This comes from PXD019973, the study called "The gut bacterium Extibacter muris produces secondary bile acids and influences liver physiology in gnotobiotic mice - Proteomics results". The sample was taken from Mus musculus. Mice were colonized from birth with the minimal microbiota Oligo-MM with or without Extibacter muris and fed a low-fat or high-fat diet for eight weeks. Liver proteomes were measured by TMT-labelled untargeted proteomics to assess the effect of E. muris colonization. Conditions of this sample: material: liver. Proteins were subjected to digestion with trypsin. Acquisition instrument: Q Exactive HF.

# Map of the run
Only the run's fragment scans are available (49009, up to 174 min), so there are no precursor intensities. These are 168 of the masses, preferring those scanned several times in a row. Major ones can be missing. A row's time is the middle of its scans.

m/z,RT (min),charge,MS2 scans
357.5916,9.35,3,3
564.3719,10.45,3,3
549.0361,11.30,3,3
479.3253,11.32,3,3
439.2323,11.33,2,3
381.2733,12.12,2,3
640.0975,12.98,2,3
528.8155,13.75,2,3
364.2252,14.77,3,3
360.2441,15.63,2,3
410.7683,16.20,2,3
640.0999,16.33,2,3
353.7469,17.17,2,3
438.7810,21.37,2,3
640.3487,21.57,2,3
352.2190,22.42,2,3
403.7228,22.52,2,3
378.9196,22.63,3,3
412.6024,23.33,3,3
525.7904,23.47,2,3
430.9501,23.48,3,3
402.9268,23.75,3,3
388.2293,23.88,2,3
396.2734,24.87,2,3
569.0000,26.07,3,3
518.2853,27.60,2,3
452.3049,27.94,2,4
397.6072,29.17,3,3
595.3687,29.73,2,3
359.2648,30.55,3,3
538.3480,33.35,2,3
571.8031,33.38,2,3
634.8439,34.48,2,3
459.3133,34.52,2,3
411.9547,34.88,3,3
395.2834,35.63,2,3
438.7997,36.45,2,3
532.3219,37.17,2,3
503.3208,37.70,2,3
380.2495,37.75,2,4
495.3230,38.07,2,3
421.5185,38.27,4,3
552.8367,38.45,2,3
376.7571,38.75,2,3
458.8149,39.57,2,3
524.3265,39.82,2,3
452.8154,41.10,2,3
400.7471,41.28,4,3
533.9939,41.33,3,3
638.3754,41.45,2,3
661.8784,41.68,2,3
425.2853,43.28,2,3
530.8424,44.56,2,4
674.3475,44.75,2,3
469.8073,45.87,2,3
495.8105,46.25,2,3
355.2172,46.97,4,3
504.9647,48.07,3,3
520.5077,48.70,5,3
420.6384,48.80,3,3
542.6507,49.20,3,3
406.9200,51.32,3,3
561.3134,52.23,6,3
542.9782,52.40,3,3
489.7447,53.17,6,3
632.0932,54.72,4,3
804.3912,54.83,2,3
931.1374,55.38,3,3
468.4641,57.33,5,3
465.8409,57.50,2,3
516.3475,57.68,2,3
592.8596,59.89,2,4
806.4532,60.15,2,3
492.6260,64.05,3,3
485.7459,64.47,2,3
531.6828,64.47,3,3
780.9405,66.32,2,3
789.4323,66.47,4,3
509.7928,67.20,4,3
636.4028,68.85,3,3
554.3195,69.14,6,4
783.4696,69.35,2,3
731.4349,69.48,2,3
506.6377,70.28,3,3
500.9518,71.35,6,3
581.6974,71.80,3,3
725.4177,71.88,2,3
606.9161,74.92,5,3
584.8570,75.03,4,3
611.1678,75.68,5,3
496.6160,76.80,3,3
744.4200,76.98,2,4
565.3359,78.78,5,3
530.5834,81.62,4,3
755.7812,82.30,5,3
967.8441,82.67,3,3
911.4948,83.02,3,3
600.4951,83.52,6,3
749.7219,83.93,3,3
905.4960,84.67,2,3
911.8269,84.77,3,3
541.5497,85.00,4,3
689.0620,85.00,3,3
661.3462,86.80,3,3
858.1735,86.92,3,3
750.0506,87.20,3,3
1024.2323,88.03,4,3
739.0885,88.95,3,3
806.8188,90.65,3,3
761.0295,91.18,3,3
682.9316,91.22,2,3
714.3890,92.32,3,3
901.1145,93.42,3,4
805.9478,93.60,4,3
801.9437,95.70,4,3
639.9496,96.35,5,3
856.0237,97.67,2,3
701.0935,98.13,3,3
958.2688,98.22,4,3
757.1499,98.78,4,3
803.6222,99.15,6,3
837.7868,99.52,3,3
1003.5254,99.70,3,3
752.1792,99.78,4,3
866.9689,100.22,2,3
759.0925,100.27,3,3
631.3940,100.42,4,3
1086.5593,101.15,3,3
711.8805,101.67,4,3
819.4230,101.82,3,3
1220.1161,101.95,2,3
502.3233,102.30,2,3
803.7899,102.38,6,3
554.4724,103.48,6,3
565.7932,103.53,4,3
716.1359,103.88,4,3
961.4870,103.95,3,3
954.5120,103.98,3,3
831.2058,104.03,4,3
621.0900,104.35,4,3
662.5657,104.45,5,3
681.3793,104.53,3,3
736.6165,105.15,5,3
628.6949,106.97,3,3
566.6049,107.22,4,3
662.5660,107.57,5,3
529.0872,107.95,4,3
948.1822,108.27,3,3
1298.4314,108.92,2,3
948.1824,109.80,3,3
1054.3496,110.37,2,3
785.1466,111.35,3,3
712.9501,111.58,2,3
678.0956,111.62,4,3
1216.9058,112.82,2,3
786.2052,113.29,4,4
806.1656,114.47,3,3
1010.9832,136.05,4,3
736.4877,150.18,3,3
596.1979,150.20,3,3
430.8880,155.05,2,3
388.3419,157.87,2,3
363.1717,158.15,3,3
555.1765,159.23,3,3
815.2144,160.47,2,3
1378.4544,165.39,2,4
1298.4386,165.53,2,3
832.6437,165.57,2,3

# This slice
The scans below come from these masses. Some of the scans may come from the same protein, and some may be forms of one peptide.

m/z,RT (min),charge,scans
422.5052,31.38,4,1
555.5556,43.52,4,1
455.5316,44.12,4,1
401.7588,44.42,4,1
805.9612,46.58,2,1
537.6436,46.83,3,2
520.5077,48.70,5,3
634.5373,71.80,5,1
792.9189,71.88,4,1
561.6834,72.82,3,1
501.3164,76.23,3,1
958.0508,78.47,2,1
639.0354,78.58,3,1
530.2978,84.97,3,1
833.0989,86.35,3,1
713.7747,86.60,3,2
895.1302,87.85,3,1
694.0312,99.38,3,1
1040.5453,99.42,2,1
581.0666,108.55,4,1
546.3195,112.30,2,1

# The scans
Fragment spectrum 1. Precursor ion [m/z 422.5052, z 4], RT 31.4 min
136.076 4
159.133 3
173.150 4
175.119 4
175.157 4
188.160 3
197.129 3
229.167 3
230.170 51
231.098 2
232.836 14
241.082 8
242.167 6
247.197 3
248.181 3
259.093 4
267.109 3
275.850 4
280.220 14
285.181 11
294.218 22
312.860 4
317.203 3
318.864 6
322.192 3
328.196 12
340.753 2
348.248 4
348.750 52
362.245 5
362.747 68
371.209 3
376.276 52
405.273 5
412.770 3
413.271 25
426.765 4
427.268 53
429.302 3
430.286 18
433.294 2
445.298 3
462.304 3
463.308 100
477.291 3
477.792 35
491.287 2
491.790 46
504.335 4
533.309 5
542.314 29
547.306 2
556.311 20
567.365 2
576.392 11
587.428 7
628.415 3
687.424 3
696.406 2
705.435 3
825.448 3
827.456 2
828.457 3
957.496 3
Rank 1: (tmt)-K(tmt)HEEELSK(tmt) (0.99)
From: NADPH-dependent 3-keto-steroid reductase Hsd3b5 (Hsd3b5, Q61694)
Fragment annotation: cleaved tag (230.17); int EE-CO (231.10); int EE-H2O (241.08); b(2)+++ (242.17); int EE (259.09); int HE (267.11); b(3)+++ (285.18); b(1)++ (294.22); b(4)+++ (328.20); b(2)++ (362.75); b(5)+++ (371.21); y(1)+ (376.28); b(3)++ (427.27); y(2)-H2O+ (445.30); y(2)+ (463.31); b(4)++ (491.79); b(5)-H2O++ (547.31); b(5)++ (556.31); y(3)+ (576.39); b(1)+ (587.43); y(4)-H2O+ (687.42); y(4)+ (705.44)

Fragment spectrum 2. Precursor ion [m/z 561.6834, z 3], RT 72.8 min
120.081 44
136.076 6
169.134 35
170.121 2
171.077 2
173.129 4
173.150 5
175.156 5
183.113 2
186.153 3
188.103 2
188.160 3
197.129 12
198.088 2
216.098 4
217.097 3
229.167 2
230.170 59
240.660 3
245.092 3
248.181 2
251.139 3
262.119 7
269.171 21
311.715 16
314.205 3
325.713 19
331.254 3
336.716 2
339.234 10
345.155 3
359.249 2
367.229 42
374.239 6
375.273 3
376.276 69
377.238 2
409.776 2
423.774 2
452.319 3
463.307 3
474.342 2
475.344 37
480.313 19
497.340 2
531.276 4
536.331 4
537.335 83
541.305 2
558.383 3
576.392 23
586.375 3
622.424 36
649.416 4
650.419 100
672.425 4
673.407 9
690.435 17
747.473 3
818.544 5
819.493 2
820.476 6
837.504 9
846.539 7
Rank 1: (tmt)-HLGLPVFNTVK(tmt) (0.99)
From: Succinate--CoA ligase [ADP/GDP-forming] subunit alpha, mitochondrial (Suclg1, Q9WUM5)
Fragment annotation: imm. F (120.08); int PV-CO (169.13); int NT-CO (188.10); int PV (197.13); int NT-H2O (198.09); int NT (216.10); cleaved tag (230.17); b(2)++ (240.66); int FN (262.12); b(3)++ (269.17); b(4)++ (325.71); y(4)-H2O++ (336.72); a(1)+ (339.23); y(1)-NH3+ (359.25); b(1)+ (367.23); b(5)++ (374.24); y(1)+ (376.28); b(6)++ (423.77); a(2)+ (452.32); y(2)+ (475.34); b(2)+ (480.31); b(3)+ (537.34); y(3)-H2O+ (558.38); y(3)+ (576.39); a(4)+ (622.42); b(4)+ (650.42); y(4)-H2O+ (672.43); y(4)-NH3+ (673.41); y(4)+ (690.44); b(5)+ (747.47); a(6)+ (818.54); y(5)-H2O+ (819.49); y(5)-NH3+ (820.48); y(5)+ (837.50); b(6)+ (846.54)

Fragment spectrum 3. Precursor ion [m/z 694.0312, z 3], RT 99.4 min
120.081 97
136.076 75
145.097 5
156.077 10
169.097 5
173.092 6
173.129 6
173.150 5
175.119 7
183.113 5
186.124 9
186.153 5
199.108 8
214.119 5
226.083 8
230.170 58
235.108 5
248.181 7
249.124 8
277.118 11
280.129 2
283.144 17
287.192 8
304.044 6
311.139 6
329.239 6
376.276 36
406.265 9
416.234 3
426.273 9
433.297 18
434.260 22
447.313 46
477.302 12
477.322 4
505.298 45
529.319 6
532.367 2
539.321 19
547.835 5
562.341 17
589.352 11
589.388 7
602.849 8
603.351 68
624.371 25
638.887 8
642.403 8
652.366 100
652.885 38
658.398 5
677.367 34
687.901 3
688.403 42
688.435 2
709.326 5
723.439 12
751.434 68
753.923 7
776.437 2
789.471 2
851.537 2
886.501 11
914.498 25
Rank 1: (tmt)-GFAFVYFENVDDAK(tmt) (0.99)
From: Transformer-2 protein homolog beta (Tra2b, P62996)
Fragment annotation: imm. F (120.08); imm. Y (136.08); int NV-CO (186.12); int NV (214.12); cleaved tag (230.17); int FE-CO (249.12); int FE (277.12); int YF-CO (283.14); b(1)+ (287.19); int YF (311.14); y(1)+ (376.28); a(2)+ (406.27); b(2)+ (434.26); y(2)+ (447.31); a(3)+ (477.30); b(3)+ (505.30); y(3)+ (562.34); a(4)+ (624.37); b(4)+ (652.37); y(4)+ (677.37); a(5)+ (723.44); b(5)+ (751.43); y(5)+ (776.44); a(6)+ (886.50); b(6)+ (914.50)

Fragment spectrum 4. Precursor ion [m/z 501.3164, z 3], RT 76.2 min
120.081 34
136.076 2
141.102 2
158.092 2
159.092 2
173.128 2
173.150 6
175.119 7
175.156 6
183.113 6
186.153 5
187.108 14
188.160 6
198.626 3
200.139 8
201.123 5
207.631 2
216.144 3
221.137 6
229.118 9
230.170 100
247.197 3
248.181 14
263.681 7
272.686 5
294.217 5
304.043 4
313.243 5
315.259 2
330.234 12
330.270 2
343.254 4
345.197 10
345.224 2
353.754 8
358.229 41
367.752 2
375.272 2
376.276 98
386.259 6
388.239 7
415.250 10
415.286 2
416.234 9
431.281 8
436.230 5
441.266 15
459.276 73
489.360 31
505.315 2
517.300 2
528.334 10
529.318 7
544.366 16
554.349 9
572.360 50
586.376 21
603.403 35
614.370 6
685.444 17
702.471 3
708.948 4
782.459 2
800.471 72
Rank 1: (tmt)-QTILDVNLK(tmt) (0.99)
From: NADPH-dependent 3-keto-steroid reductase Hsd3b5 (Hsd3b5, Q61694) (or a close relative)
Fragment annotation: int LD-CO (201.12); int LD (229.12); cleaved tag (230.17); a(1)+ (330.23); b(1)+ (358.23); y(1)+ (376.28); a(2)+ (431.28); b(2)-H2O+ (441.27); b(2)+ (459.28); y(2)+ (489.36); a(3)+ (544.37); b(3)-H2O+ (554.35); b(3)+ (572.36); y(3)-NH3+ (586.38); y(3)+ (603.40); b(4)+ (685.44); y(4)+ (702.47); b(5)-H2O+ (782.46); b(5)+ (800.47)

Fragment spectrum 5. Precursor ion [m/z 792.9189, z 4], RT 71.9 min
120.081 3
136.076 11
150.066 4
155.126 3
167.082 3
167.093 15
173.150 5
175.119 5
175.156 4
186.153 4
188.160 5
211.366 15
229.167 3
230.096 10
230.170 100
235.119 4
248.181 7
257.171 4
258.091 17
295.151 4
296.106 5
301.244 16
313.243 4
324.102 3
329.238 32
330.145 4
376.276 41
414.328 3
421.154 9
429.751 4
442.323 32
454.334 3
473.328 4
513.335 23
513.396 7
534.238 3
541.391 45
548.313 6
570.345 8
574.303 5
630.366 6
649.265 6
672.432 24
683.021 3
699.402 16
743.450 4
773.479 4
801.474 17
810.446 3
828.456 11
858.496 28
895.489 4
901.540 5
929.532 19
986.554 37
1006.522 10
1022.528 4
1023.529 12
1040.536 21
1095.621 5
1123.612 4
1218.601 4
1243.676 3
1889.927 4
Rank 1: (tmt)-VLVMEGAGHPC(cam)YLDK(tmt)PDEWHK(tmt) (0.99)
From: Putative protein-lysine deacylase ABHD14B (Abhd14b, Q8VCR7)
Fragment annotation: imm. Y (136.08); int PC(cam)-CO (230.10); cleaved tag (230.17); int HP (235.12); y(2)++ (257.17); int PC(cam) (258.09); int C(cam)Y-CO (296.11); a(1)+ (301.24); int C(cam)Y (324.10); b(1)+ (329.24); y(1)+ (376.28); a(2)+ (414.33); int PC(cam)Y (421.15); b(2)+ (442.32); y(2)+ (513.34); a(3)+ (513.40); int PC(cam)YL (534.24); b(3)+ (541.39); int DK(tmt)P (570.35); int PC(cam)YLD (649.27); b(4)+ (672.43); a(5)+ (773.48); b(5)+ (801.47); y(4)-H2O+ (810.45); y(4)+ (828.46); b(6)+ (858.50); a(7)+ (901.54); b(7)+ (929.53); b(8)+ (986.55); int PC(cam)YLDK(tmt) (1006.52); y(6)-H2O+ (1022.53); y(12)++ (1023.53); y(6)+ (1040.54); a(9)+ (1095.62); b(9)+ (1123.61)

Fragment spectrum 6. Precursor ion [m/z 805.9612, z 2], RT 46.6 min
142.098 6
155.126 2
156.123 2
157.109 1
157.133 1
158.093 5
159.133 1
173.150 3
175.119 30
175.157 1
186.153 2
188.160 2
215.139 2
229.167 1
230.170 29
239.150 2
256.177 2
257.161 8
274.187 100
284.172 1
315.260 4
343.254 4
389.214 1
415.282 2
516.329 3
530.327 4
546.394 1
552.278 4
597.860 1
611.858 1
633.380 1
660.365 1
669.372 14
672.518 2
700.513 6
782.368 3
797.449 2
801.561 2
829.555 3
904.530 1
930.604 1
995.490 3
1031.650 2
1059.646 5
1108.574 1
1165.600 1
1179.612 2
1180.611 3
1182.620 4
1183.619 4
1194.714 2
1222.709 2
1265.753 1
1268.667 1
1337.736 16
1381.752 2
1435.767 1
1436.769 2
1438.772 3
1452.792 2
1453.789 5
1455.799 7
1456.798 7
Rank 1: (tmt)-LK(tmt)ETEYDVR (0.99)
From: Arginase-1 (Arg1, Q61176)
Fragment annotation: y(1)-H2O+ (157.11); y(1)-NH3+ (158.09); y(1)+ (175.12); cleaved tag (230.17); y(2)-H2O+ (256.18); y(2)-NH3+ (257.16); y(2)+ (274.19); a(1)+ (315.26); b(1)+ (343.25); y(3)+ (389.21); b(5)++ (530.33); y(4)+ (552.28); b(6)++ (611.86); b(7)-H2O++ (660.37); b(7)++ (669.37); a(2)+ (672.52); b(2)+ (700.51); y(6)+ (782.37); precursor-NH3++ (797.45); a(3)+ (801.56); b(3)+ (829.56); b(4)+ (930.60); a(5)+ (1031.65); b(5)+ (1059.65); a(6)+ (1194.71); b(6)+ (1222.71); y(8)+ (1268.67); b(7)+ (1337.74)

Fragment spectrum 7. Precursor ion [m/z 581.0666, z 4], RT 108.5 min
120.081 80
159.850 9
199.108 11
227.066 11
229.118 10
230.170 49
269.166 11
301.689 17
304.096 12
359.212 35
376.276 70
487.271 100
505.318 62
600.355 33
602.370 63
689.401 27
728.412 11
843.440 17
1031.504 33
Rank 1: (tmt)-EQLQDMGLIDLFSPEK(tmt) (0.99)
From: Antithrombin-III (Serpinc1, P32261)
Fragment annotation: imm. F (120.08); int ID (229.12); cleaved tag (230.17); y(3)++ (301.69); int DMG (304.10); b(1)+ (359.21); y(1)+ (376.28); b(2)+ (487.27); y(2)+ (505.32); b(3)+ (600.36); y(3)+ (602.37); y(4)+ (689.40); b(4)+ (728.41); b(5)+ (843.44); b(7)+ (1031.50)

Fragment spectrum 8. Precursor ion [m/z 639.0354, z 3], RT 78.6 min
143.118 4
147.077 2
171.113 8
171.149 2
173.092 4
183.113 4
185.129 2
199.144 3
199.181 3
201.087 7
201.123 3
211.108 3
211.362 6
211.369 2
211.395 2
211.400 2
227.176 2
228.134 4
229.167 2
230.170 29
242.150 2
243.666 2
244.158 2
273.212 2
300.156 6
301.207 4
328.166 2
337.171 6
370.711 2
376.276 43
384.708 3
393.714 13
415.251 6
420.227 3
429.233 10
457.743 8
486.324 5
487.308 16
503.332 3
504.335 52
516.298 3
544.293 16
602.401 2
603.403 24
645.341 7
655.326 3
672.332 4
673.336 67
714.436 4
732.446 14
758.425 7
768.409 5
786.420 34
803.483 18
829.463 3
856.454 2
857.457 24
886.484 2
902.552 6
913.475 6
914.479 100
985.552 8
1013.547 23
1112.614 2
Rank 1: (tmt)-ANEELAGVVAEVQK(tmt) (0.99)
From: Arginase-1 (Arg1, Q61176)
Fragment annotation: int VA-CO (143.12); int VA (171.11); int VV-CO (171.15); int AE-CO (173.09); int LA (185.13); int VV (199.14); int AE (201.09); int VQ (228.13); cleaved tag (230.17); int LAG (242.15); y(2)-NH3++ (244.16); a(1)+ (273.21); int VAE (300.16); b(1)+ (301.21); y(1)+ (376.28); b(2)+ (415.25); y(2)-H2O+ (486.32); y(2)-NH3+ (487.31); y(2)+ (504.34); a(3)+ (516.30); b(3)+ (544.29); y(3)+ (603.40); a(4)+ (645.34); b(4)-H2O+ (655.33); b(4)+ (673.34); y(4)-H2O+ (714.44); y(4)+ (732.45); a(5)+ (758.43); b(5)-H2O+ (768.41); b(5)+ (786.42); y(5)+ (803.48); a(6)+ (829.46); b(6)+ (857.46); a(7)+ (886.48); y(6)+ (902.55); b(7)+ (914.48); a(8)+ (985.55); b(8)+ (1013.55); b(9)+ (1112.61)

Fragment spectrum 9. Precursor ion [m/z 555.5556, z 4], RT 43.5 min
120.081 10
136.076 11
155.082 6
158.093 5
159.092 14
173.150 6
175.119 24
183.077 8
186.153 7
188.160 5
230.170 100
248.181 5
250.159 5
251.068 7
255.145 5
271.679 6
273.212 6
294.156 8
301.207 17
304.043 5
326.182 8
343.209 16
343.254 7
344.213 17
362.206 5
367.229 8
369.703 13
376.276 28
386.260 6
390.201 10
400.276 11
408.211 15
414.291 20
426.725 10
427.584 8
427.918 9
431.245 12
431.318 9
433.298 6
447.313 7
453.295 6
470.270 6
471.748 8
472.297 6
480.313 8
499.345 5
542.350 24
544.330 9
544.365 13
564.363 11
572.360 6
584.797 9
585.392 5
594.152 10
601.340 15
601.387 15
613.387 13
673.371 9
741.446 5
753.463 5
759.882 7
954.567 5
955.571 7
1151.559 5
Rank 1: (tmt)-ALQAAGPGRPEGAWERPAR (0.99)
From: Uncharacterized protein C2orf72 homolog (Q9CYS6)
Fragment annotation: y(1)-NH3+ (158.09); imm. W (159.09); y(1)+ (175.12); cleaved tag (230.17); y(4)++ (250.16); a(1)+ (273.21); b(1)+ (301.21); y(3)-NH3+ (326.18); y(3)+ (343.21); y(10)+++ (390.20); b(2)+ (414.29); y(8)++ (471.75); b(3)+ (542.35); y(10)++ (584.80); a(4)+ (585.39); b(4)+ (613.39); b(6)+ (741.45); y(14)-NH3++ (759.88); y(10)-NH3+ (1151.56)

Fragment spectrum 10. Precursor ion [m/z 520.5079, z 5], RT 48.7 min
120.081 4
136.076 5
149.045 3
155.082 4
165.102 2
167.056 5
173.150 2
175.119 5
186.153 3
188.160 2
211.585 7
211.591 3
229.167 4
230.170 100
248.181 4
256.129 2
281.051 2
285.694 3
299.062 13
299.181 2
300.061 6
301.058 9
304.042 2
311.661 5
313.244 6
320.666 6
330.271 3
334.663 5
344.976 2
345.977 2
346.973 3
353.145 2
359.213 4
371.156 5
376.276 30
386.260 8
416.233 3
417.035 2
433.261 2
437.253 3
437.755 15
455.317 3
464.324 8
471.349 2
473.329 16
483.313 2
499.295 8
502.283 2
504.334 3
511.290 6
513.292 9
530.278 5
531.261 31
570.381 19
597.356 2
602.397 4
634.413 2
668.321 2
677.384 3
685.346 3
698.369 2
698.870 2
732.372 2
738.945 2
Rank 1: (tmt)-EGN(deam)HK(tmt)PGTDYLK(tmt)PPK(tmt) (0.95)
From: Arginase-1 (Arg1, Q61176)
Fragment annotation: imm. Y (136.08); cleaved tag (230.17); int PGT (256.13); y(3)++ (285.69); b(4)++ (334.66); b(1)+ (359.21); int PGTD (371.16); y(1)+ (376.28); b(2)+ (416.23); y(2)-H2O+ (455.32); y(4)++ (464.32); y(2)+ (473.33); b(5)++ (513.29); b(3)+ (531.26); y(3)+ (570.38); y(6)++ (602.40); int YLK(tmt) (634.41); b(4)+ (668.32); b(9)++ (698.37); b(9)++ 13C (698.87); y(9)++ (738.95)

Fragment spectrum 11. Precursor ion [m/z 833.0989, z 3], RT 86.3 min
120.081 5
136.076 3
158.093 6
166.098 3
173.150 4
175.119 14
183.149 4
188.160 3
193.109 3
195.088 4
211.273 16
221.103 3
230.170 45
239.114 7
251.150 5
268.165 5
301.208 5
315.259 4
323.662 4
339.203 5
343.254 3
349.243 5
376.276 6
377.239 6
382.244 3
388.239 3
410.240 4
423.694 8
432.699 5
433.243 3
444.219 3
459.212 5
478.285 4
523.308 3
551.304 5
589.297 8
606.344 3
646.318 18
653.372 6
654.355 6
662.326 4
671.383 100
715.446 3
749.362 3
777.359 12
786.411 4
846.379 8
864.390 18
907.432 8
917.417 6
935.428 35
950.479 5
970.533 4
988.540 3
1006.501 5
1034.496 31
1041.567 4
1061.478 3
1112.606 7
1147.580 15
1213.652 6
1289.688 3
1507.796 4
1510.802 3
Rank 1: (tmt)-AC(cam)QGMSAVIHTAAAIDPLGAASR (0.99)
From: NADPH-dependent 3-keto-steroid reductase Hsd3b5 (Hsd3b5, Q61694) (or a close relative)
Fragment annotation: y(1)-NH3+ (158.09); y(1)+ (175.12); int HT-H2O (221.10); cleaved tag (230.17); int HT (239.11); int IH (251.15); int PLG (268.17); b(1)+ (301.21); int PLGA (339.20); int PLGAA (410.24); a(2)+ (433.24); y(5)-NH3+ (444.22); b(3)+ (589.30); b(4)+ (646.32); y(7)-H2O+ (653.37); y(7)-NH3+ (654.36); y(7)+ (671.38); a(5)+ (749.36); b(5)+ (777.36); y(8)+ (786.41); b(6)-H2O+ (846.38); b(6)+ (864.39); a(7)+ (907.43); b(7)-H2O+ (917.42); b(7)+ (935.43); y(10)+ (970.53); a(8)+ (1006.50); b(8)+ (1034.50); y(11)+ (1041.57); y(12)+ (1112.61); b(9)+ (1147.58); y(13)+ (1213.65)

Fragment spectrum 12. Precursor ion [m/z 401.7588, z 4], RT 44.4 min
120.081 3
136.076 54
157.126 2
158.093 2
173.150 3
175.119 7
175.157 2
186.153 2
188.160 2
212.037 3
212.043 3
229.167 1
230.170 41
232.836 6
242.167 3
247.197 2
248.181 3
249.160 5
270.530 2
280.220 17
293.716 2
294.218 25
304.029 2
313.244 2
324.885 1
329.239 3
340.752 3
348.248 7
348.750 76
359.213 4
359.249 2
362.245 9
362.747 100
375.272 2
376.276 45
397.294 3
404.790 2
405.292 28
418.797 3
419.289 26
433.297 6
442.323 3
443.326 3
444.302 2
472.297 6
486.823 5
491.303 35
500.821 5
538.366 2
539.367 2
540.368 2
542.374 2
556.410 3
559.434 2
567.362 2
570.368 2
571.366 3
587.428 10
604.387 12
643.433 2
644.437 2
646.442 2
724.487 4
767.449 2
Rank 1: (tmt)-K(tmt)HIYIDK(tmt) (0.99)
From: Succinate--CoA ligase [ADP/GDP-forming] subunit alpha, mitochondrial (Suclg1, Q9WUM5)
Fragment annotation: imm. Y (136.08); cleaved tag (230.17); b(2)+++ (242.17); b(1)++ (294.22); y(1)-NH3+ (359.25); b(2)++ (362.75); y(1)+ (376.28); b(3)++ (419.29); y(2)+ (491.30); b(4)++ (500.82); a(1)+ (559.43); b(1)+ (587.43); y(3)+ (604.39); b(2)+ (724.49); y(4)+ (767.45)

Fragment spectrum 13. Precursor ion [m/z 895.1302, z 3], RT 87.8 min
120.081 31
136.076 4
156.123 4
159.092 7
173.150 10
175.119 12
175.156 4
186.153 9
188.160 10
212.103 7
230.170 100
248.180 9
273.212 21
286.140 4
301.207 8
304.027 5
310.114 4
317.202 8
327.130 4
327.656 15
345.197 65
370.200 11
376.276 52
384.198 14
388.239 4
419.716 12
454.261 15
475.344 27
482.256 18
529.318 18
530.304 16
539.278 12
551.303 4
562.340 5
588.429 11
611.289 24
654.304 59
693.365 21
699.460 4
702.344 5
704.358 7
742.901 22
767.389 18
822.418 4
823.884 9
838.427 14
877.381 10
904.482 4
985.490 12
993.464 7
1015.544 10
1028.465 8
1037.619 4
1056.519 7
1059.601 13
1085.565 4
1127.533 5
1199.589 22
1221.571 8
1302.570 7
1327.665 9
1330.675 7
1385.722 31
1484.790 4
Rank 1: (tmt)-DHGDLAFVDVPNDSSFQIVK(tmt), carrying a sodium ion in place of a proton (+21.982 Da) at an undetermined site (0.90)
From: Arginase-1 (Arg1, Q61176)
Fragment annotation: imm. F (120.08); int PN (212.10); cleaved tag (230.17); int GDL (286.14); int HGD (310.11); a(1)+ (317.20); b(4)++ (327.66); b(1)+ (345.20); y(1)+ (376.28); b(5)++ (384.20); b(6)++ (419.72); a(2)+ (454.26); y(2)+ (475.34); b(2)+ (482.26); b(3)+ (539.28); y(3)+ (588.43); b(4)+ (654.30); y(10)++ (693.37); y(4)-NH3+ (699.46); y(11)++ (742.90); b(5)+ (767.39); b(13)++ (823.88); b(6)+ (838.43); b(7)+ (985.49); y(16)++ (1015.54); y(7)+ (1037.62); b(9)+ (1199.59); y(10)+ (1385.72); y(11)+ (1484.79)

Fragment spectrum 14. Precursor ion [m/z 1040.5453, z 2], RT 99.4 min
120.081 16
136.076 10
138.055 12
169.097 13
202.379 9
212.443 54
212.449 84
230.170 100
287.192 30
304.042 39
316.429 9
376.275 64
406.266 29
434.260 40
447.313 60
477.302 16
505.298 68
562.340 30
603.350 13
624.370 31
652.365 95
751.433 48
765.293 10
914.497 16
Same neutral mass as scan 3, in a different charge state and at about the same time. The peaks in common include scan 3's b(2)+, b(3)+, b(4)+, b(5)+, b(6)+, y(1)+, y(2)+ and y(3)+.
Rank 1: (tmt)-GFAFVYFENVDDAK(tmt) (0.99)
From: Transformer-2 protein homolog beta (Tra2b, P62996)
Fragment annotation: imm. F (120.08); imm. Y (136.08); cleaved tag (230.17); b(1)+ (287.19); y(1)+ (376.28); a(2)+ (406.27); b(2)+ (434.26); y(2)+ (447.31); a(3)+ (477.30); b(3)+ (505.30); y(3)+ (562.34); a(4)+ (624.37); b(4)+ (652.37); b(5)+ (751.43); b(6)+ (914.50)

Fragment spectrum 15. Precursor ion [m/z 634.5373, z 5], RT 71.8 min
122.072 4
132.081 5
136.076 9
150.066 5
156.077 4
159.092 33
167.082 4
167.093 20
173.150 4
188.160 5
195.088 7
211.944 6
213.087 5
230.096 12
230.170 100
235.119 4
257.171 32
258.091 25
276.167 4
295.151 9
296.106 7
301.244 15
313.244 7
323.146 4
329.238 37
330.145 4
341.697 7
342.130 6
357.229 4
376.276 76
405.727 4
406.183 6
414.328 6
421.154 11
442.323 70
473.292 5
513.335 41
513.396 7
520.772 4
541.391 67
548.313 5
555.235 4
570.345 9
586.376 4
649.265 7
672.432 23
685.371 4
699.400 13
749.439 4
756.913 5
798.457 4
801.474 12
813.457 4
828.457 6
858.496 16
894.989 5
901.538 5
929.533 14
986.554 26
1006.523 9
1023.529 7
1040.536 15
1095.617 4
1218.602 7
The same neutral mass as scan 5, at another charge and at about the same time. Shared peaks include scan 5's b(7)+, b(8)+, y(1)+, y(2)+, y(2)++, y(4)+, y(6)+ and y(12)++.
Rank 1: (tmt)-VLVMEGAGHPC(cam)YLDK(tmt)PDEWHK(tmt) (0.99)
From: Putative protein-lysine deacylase ABHD14B (Abhd14b, Q8VCR7)
Fragment annotation: imm. Y (136.08); imm. W (159.09); int GH-CO (167.09); int GH (195.09); int PD (213.09); int PC(cam)-CO (230.10); cleaved tag (230.17); int HP (235.12); y(2)++ (257.17); int PC(cam) (258.09); a(1)+ (301.24); int GAGH (323.15); b(1)+ (329.24); y(3)-NH3++ (341.70); int PDE (342.13); y(1)+ (376.28); y(4)-H2O++ (405.73); a(2)+ (414.33); int PC(cam)Y (421.15); b(2)+ (442.32); int DK(tmt) (473.29); y(2)+ (513.34); a(3)+ (513.40); y(6)++ (520.77); b(3)+ (541.39); int DK(tmt)P (570.35); int LDK(tmt) (586.38); int PC(cam)YLD (649.27); b(4)+ (672.43); int DK(tmt)PD (685.37); int YLDK(tmt) (749.44); y(8)++ (756.91); b(5)+ (801.47); y(9)++ (813.46); y(4)+ (828.46); b(6)+ (858.50); y(10)++ (894.99); a(7)+ (901.54); b(7)+ (929.53); b(8)+ (986.55); int PC(cam)YLDK(tmt) (1006.52); y(12)++ (1023.53); y(6)+ (1040.54)

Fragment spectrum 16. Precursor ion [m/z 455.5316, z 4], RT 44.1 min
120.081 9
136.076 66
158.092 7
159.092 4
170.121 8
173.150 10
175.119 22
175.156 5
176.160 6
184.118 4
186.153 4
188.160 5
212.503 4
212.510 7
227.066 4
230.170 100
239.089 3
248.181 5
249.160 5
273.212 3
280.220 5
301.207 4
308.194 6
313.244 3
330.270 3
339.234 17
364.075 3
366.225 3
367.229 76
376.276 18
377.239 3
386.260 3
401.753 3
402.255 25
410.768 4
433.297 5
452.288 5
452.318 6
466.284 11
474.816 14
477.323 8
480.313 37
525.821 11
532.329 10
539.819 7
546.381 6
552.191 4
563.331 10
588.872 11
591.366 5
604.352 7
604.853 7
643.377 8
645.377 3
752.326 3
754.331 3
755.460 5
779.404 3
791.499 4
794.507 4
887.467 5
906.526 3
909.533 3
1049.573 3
Rank 1: (tmt)-HIYIDK(tmt)NTK(tmt) (0.99)
From: Succinate--CoA ligase [ADP/GDP-forming] subunit alpha, mitochondrial (Suclg1, Q9WUM5)
Fragment annotation: imm. Y (136.08); b(1)++ (184.12); cleaved tag (230.17); a(1)+ (339.23); b(1)+ (367.23); y(1)+ (376.28); a(2)+ (452.32); y(4)++ (474.82); y(2)+ (477.32); b(2)+ (480.31); y(5)++ (532.33); y(6)++ (588.87); y(3)+ (591.37); b(3)+ (643.38)

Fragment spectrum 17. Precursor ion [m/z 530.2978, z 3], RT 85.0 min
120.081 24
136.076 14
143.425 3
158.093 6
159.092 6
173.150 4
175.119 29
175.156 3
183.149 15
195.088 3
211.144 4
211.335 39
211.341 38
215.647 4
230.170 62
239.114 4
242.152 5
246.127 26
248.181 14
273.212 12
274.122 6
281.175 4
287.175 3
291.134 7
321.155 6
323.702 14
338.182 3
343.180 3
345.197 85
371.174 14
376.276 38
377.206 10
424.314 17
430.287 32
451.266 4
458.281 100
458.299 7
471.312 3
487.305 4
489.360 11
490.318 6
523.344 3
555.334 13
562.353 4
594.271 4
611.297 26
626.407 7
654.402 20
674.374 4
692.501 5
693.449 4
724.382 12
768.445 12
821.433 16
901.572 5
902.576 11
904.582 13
Rank 1: (tmt)-DIPVNPLC(cam)IYR (0.99)
From: Antithrombin-III (Serpinc1, P32261)
Fragment annotation: imm. Y (136.08); y(1)-NH3+ (158.09); y(1)+ (175.12); int IP-CO (183.15); int IP (211.14); cleaved tag (230.17); int LC(cam)-CO (246.13); int LC(cam) (274.12); y(2)-NH3+ (321.16); y(2)+ (338.18); b(1)+ (345.20); int PLC(cam) (371.17); a(2)+ (430.29); y(3)+ (451.27); b(2)+ (458.28); b(3)+ (555.33); y(4)-NH3+ (594.27); y(4)+ (611.30); a(4)+ (626.41); b(4)+ (654.40); y(5)+ (724.38); b(5)+ (768.45); y(6)+ (821.43)

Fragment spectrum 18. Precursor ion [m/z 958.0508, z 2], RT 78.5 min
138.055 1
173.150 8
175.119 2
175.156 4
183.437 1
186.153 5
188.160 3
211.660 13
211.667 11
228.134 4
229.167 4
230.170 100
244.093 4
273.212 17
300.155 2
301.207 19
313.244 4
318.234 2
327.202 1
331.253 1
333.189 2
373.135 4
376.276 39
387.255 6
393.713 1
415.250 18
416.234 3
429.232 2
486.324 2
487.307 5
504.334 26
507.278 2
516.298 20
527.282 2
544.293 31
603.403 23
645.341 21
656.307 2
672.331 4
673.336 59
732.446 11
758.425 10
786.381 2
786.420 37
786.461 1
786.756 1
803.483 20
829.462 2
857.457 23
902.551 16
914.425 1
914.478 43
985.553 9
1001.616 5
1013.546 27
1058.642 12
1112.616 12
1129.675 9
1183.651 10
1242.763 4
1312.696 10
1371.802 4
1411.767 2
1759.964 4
Same neutral mass as scan 8, at another charge and at about the same time. The peaks in common include scan 8's b(8)+, b(9)+, y(1)+, y(2)+, y(3)+, y(4)+, y(5)+ and y(6)+.
Rank 1: (tmt)-ANEELAGVVAEVQK(tmt) (0.99)
From: Arginase-1 (Arg1, Q61176)
Fragment annotation: int VQ (228.13); cleaved tag (230.17); int NE (244.09); a(1)+ (273.21); int VAE (300.16); b(1)+ (301.21); int AGVV (327.20); int NEE (373.14); y(1)+ (376.28); a(2)+ (387.26); b(2)+ (415.25); y(2)-H2O+ (486.32); y(2)-NH3+ (487.31); y(2)+ (504.33); a(3)+ (516.30); b(3)+ (544.29); y(3)+ (603.40); a(4)+ (645.34); b(4)-NH3+ (656.31); b(4)+ (673.34); y(4)+ (732.45); a(5)+ (758.43); b(5)+ (786.42); y(5)-NH3+ (786.46); y(5)+ (803.48); a(6)+ (829.46); b(6)+ (857.46); y(6)+ (902.55); b(7)+ (914.48); a(8)+ (985.55); y(7)+ (1001.62); b(8)+ (1013.55); y(8)+ (1058.64); b(9)+ (1112.62); y(9)+ (1129.68); b(10)+ (1183.65); y(10)+ (1242.76); b(11)+ (1312.70); y(11)+ (1371.80); b(12)+ (1411.77)

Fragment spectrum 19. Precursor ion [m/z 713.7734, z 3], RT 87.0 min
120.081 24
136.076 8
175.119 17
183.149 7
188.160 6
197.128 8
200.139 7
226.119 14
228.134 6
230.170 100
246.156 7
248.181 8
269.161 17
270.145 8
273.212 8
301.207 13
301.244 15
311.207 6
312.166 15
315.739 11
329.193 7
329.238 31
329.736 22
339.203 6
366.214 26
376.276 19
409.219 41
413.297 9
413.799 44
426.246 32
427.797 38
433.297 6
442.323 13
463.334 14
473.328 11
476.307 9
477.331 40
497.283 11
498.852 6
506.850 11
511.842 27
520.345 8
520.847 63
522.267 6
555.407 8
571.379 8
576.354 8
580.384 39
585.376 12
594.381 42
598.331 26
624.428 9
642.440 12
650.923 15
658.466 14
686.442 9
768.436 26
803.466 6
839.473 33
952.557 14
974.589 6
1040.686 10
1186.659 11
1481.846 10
Rank 1: (tmt)-AK(tmt)PVVSFIAGITAPPGR (0.99)
From: Succinate--CoA ligase [ADP/GDP-forming] subunit alpha, mitochondrial (Suclg1, Q9WUM5)
Fragment annotation: imm. F (120.08); y(1)+ (175.12); int PV (197.13); cleaved tag (230.17); int TAP (270.15); a(1)+ (273.21); b(1)+ (301.21); y(3)-NH3+ (312.17); y(3)+ (329.19); b(2)++ (329.74); y(4)-NH3+ (409.22); y(4)+ (426.25); b(4)++ (427.80); b(5)++ (477.33); y(5)+ (497.28); b(6)-H2O++ (511.84); b(6)++ (520.85); b(7)-H2O++ (585.38); b(7)++ (594.38); y(6)+ (598.33); b(8)++ (650.92); b(2)+ (658.47); b(9)++ (686.44); y(8)+ (768.44); y(9)+ (839.47); y(10)+ (952.56); b(16)-NH3++ (974.59); b(6)+ (1040.69); y(12)+ (1186.66); y(15)+ (1481.85)

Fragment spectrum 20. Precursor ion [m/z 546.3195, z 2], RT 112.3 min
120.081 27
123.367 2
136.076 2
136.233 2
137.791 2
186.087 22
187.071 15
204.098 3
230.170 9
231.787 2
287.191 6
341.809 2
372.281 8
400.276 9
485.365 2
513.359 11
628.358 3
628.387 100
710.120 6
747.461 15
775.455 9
Rank 1: (tmt)-GLLDFLQG (0.99)
From: Putative protein-lysine deacylase ABHD14B (Abhd14b, Q8VCR7)
Fragment annotation: imm. F (120.08); y(2)-H2O+ (186.09); y(2)-NH3+ (187.07); y(2)+ (204.10); cleaved tag (230.17); b(1)+ (287.19); a(2)+ (372.28); b(2)+ (400.28); a(3)+ (485.37); b(3)+ (513.36); b(4)+ (628.39); a(5)+ (747.46); b(5)+ (775.46)

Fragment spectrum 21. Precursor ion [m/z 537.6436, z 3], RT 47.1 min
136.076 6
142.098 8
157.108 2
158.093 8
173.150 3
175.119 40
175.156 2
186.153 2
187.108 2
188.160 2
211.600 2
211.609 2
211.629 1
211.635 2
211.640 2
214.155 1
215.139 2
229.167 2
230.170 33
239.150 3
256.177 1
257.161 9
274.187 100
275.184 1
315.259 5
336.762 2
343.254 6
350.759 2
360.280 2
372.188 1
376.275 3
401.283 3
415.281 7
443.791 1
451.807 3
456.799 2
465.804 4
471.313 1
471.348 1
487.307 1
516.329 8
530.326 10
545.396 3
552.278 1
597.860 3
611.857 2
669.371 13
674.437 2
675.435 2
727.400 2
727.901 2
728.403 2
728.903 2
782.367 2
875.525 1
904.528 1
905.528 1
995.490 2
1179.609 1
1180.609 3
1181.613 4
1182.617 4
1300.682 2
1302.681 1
The same neutral mass as scan 6, in a different charge state. Shared peaks include that scan's b(1)+, b(5)++, b(6)++, b(7)++, y(1)+, y(2)+, y(4)+ and y(6)+.
Rank 1: (tmt)-LK(tmt)ETEYDVR (0.99)
From: Arginase-1 (Arg1, Q61176)
Fragment annotation: imm. Y (136.08); y(1)-H2O+ (157.11); y(1)-NH3+ (158.09); y(1)+ (175.12); cleaved tag (230.17); y(2)-H2O+ (256.18); y(2)-NH3+ (257.16); y(2)+ (274.19); a(1)+ (315.26); b(1)+ (343.25); b(2)++ (350.76); y(3)-NH3+ (372.19); b(3)++ (415.28); b(4)-H2O++ (456.80); b(4)++ (465.80); int K(tmt)E (487.31); b(5)++ (530.33); y(4)+ (552.28); b(6)++ (611.86); b(7)++ (669.37); y(6)+ (782.37)

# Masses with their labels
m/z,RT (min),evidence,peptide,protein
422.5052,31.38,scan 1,(tmt)-K(tmt)HEEELSK(tmt),Hsd3b5
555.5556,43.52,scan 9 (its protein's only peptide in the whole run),(tmt)-ALQAAGPGRPEGAWERPAR,Uncharacterized protein C2orf72 homolog (Q9CYS6) (rests on one peptide)
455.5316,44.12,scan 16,(tmt)-HIYIDK(tmt)NTK(tmt),Suclg1
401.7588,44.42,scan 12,(tmt)-K(tmt)HIYIDK(tmt),Suclg1
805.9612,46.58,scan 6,(tmt)-LK(tmt)ETEYDVR,Arg1
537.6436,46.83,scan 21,(tmt)-LK(tmt)ETEYDVR,Arg1
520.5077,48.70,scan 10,(tmt)-EGN(deam)HK(tmt)PGTDYLK(tmt)PPK(tmt),Arg1
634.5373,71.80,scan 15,(tmt)-VLVMEGAGHPC(cam)YLDK(tmt)PDEWHK(tmt),Abhd14b
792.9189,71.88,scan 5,(tmt)-VLVMEGAGHPC(cam)YLDK(tmt)PDEWHK(tmt),Abhd14b
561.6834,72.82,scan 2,(tmt)-HLGLPVFNTVK(tmt),Suclg1
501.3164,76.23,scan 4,(tmt)-QTILDVNLK(tmt),Hsd3b5 (or a close relative)
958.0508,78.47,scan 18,(tmt)-ANEELAGVVAEVQK(tmt),Arg1
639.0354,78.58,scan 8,(tmt)-ANEELAGVVAEVQK(tmt),Arg1
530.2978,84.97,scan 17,(tmt)-DIPVNPLC(cam)IYR,Serpinc1
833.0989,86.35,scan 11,(tmt)-AC(cam)QGMSAVIHTAAAIDPLGAASR,Hsd3b5 (or a close relative)
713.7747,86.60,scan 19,(tmt)-AK(tmt)PVVSFIAGITAPPGR,Suclg1
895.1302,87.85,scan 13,(tmt)-DHGDLAFVDVPNDSSFQIVK(tmt) with a sodium ion in place of a proton (+21.982 Da) (unlocalised),Arg1
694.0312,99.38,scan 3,(tmt)-GFAFVYFENVDDAK(tmt),Tra2b
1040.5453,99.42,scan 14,(tmt)-GFAFVYFENVDDAK(tmt),Tra2b
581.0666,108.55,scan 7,(tmt)-EQLQDMGLIDLFSPEK(tmt),Serpinc1
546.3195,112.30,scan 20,(tmt)-GLLDFLQG,Abhd14b

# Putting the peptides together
- Scans 1, 4 and 11: 3 peptides of NADPH-dependent 3-keto-steroid reductase Hsd3b5 (Hsd3b5, Q61694). These scans cover residues 42-49 and 72-103 of its 373 residues. 2 of the peptides could also come from a close relative.
- Scans 2, 12, 16 and 19: 4 peptides of Succinate--CoA ligase [ADP/GDP-forming] subunit alpha, mitochondrial (Suclg1, Q9WUM5). These scans cover residues 48-57, 95-105 and 279-295 of its 346 residues.
- Scans 5, 15 and 20: 2 peptides of Putative protein-lysine deacylase ABHD14B (Abhd14b, Q8VCR7). These scans cover residues 180-208 of its 210 residues.
- Scans 6, 8, 10, 13, 18 and 21: 4 peptides of Arginase-1 (Arg1, Q61176). These scans cover residues 40-68, 76-89 and 309-323 of its 323 residues.
- Scans 7 and 17: 2 peptides of Antithrombin-III (Serpinc1, P32261). These scans cover residues 47-57 and 366-381 of its 465 residues.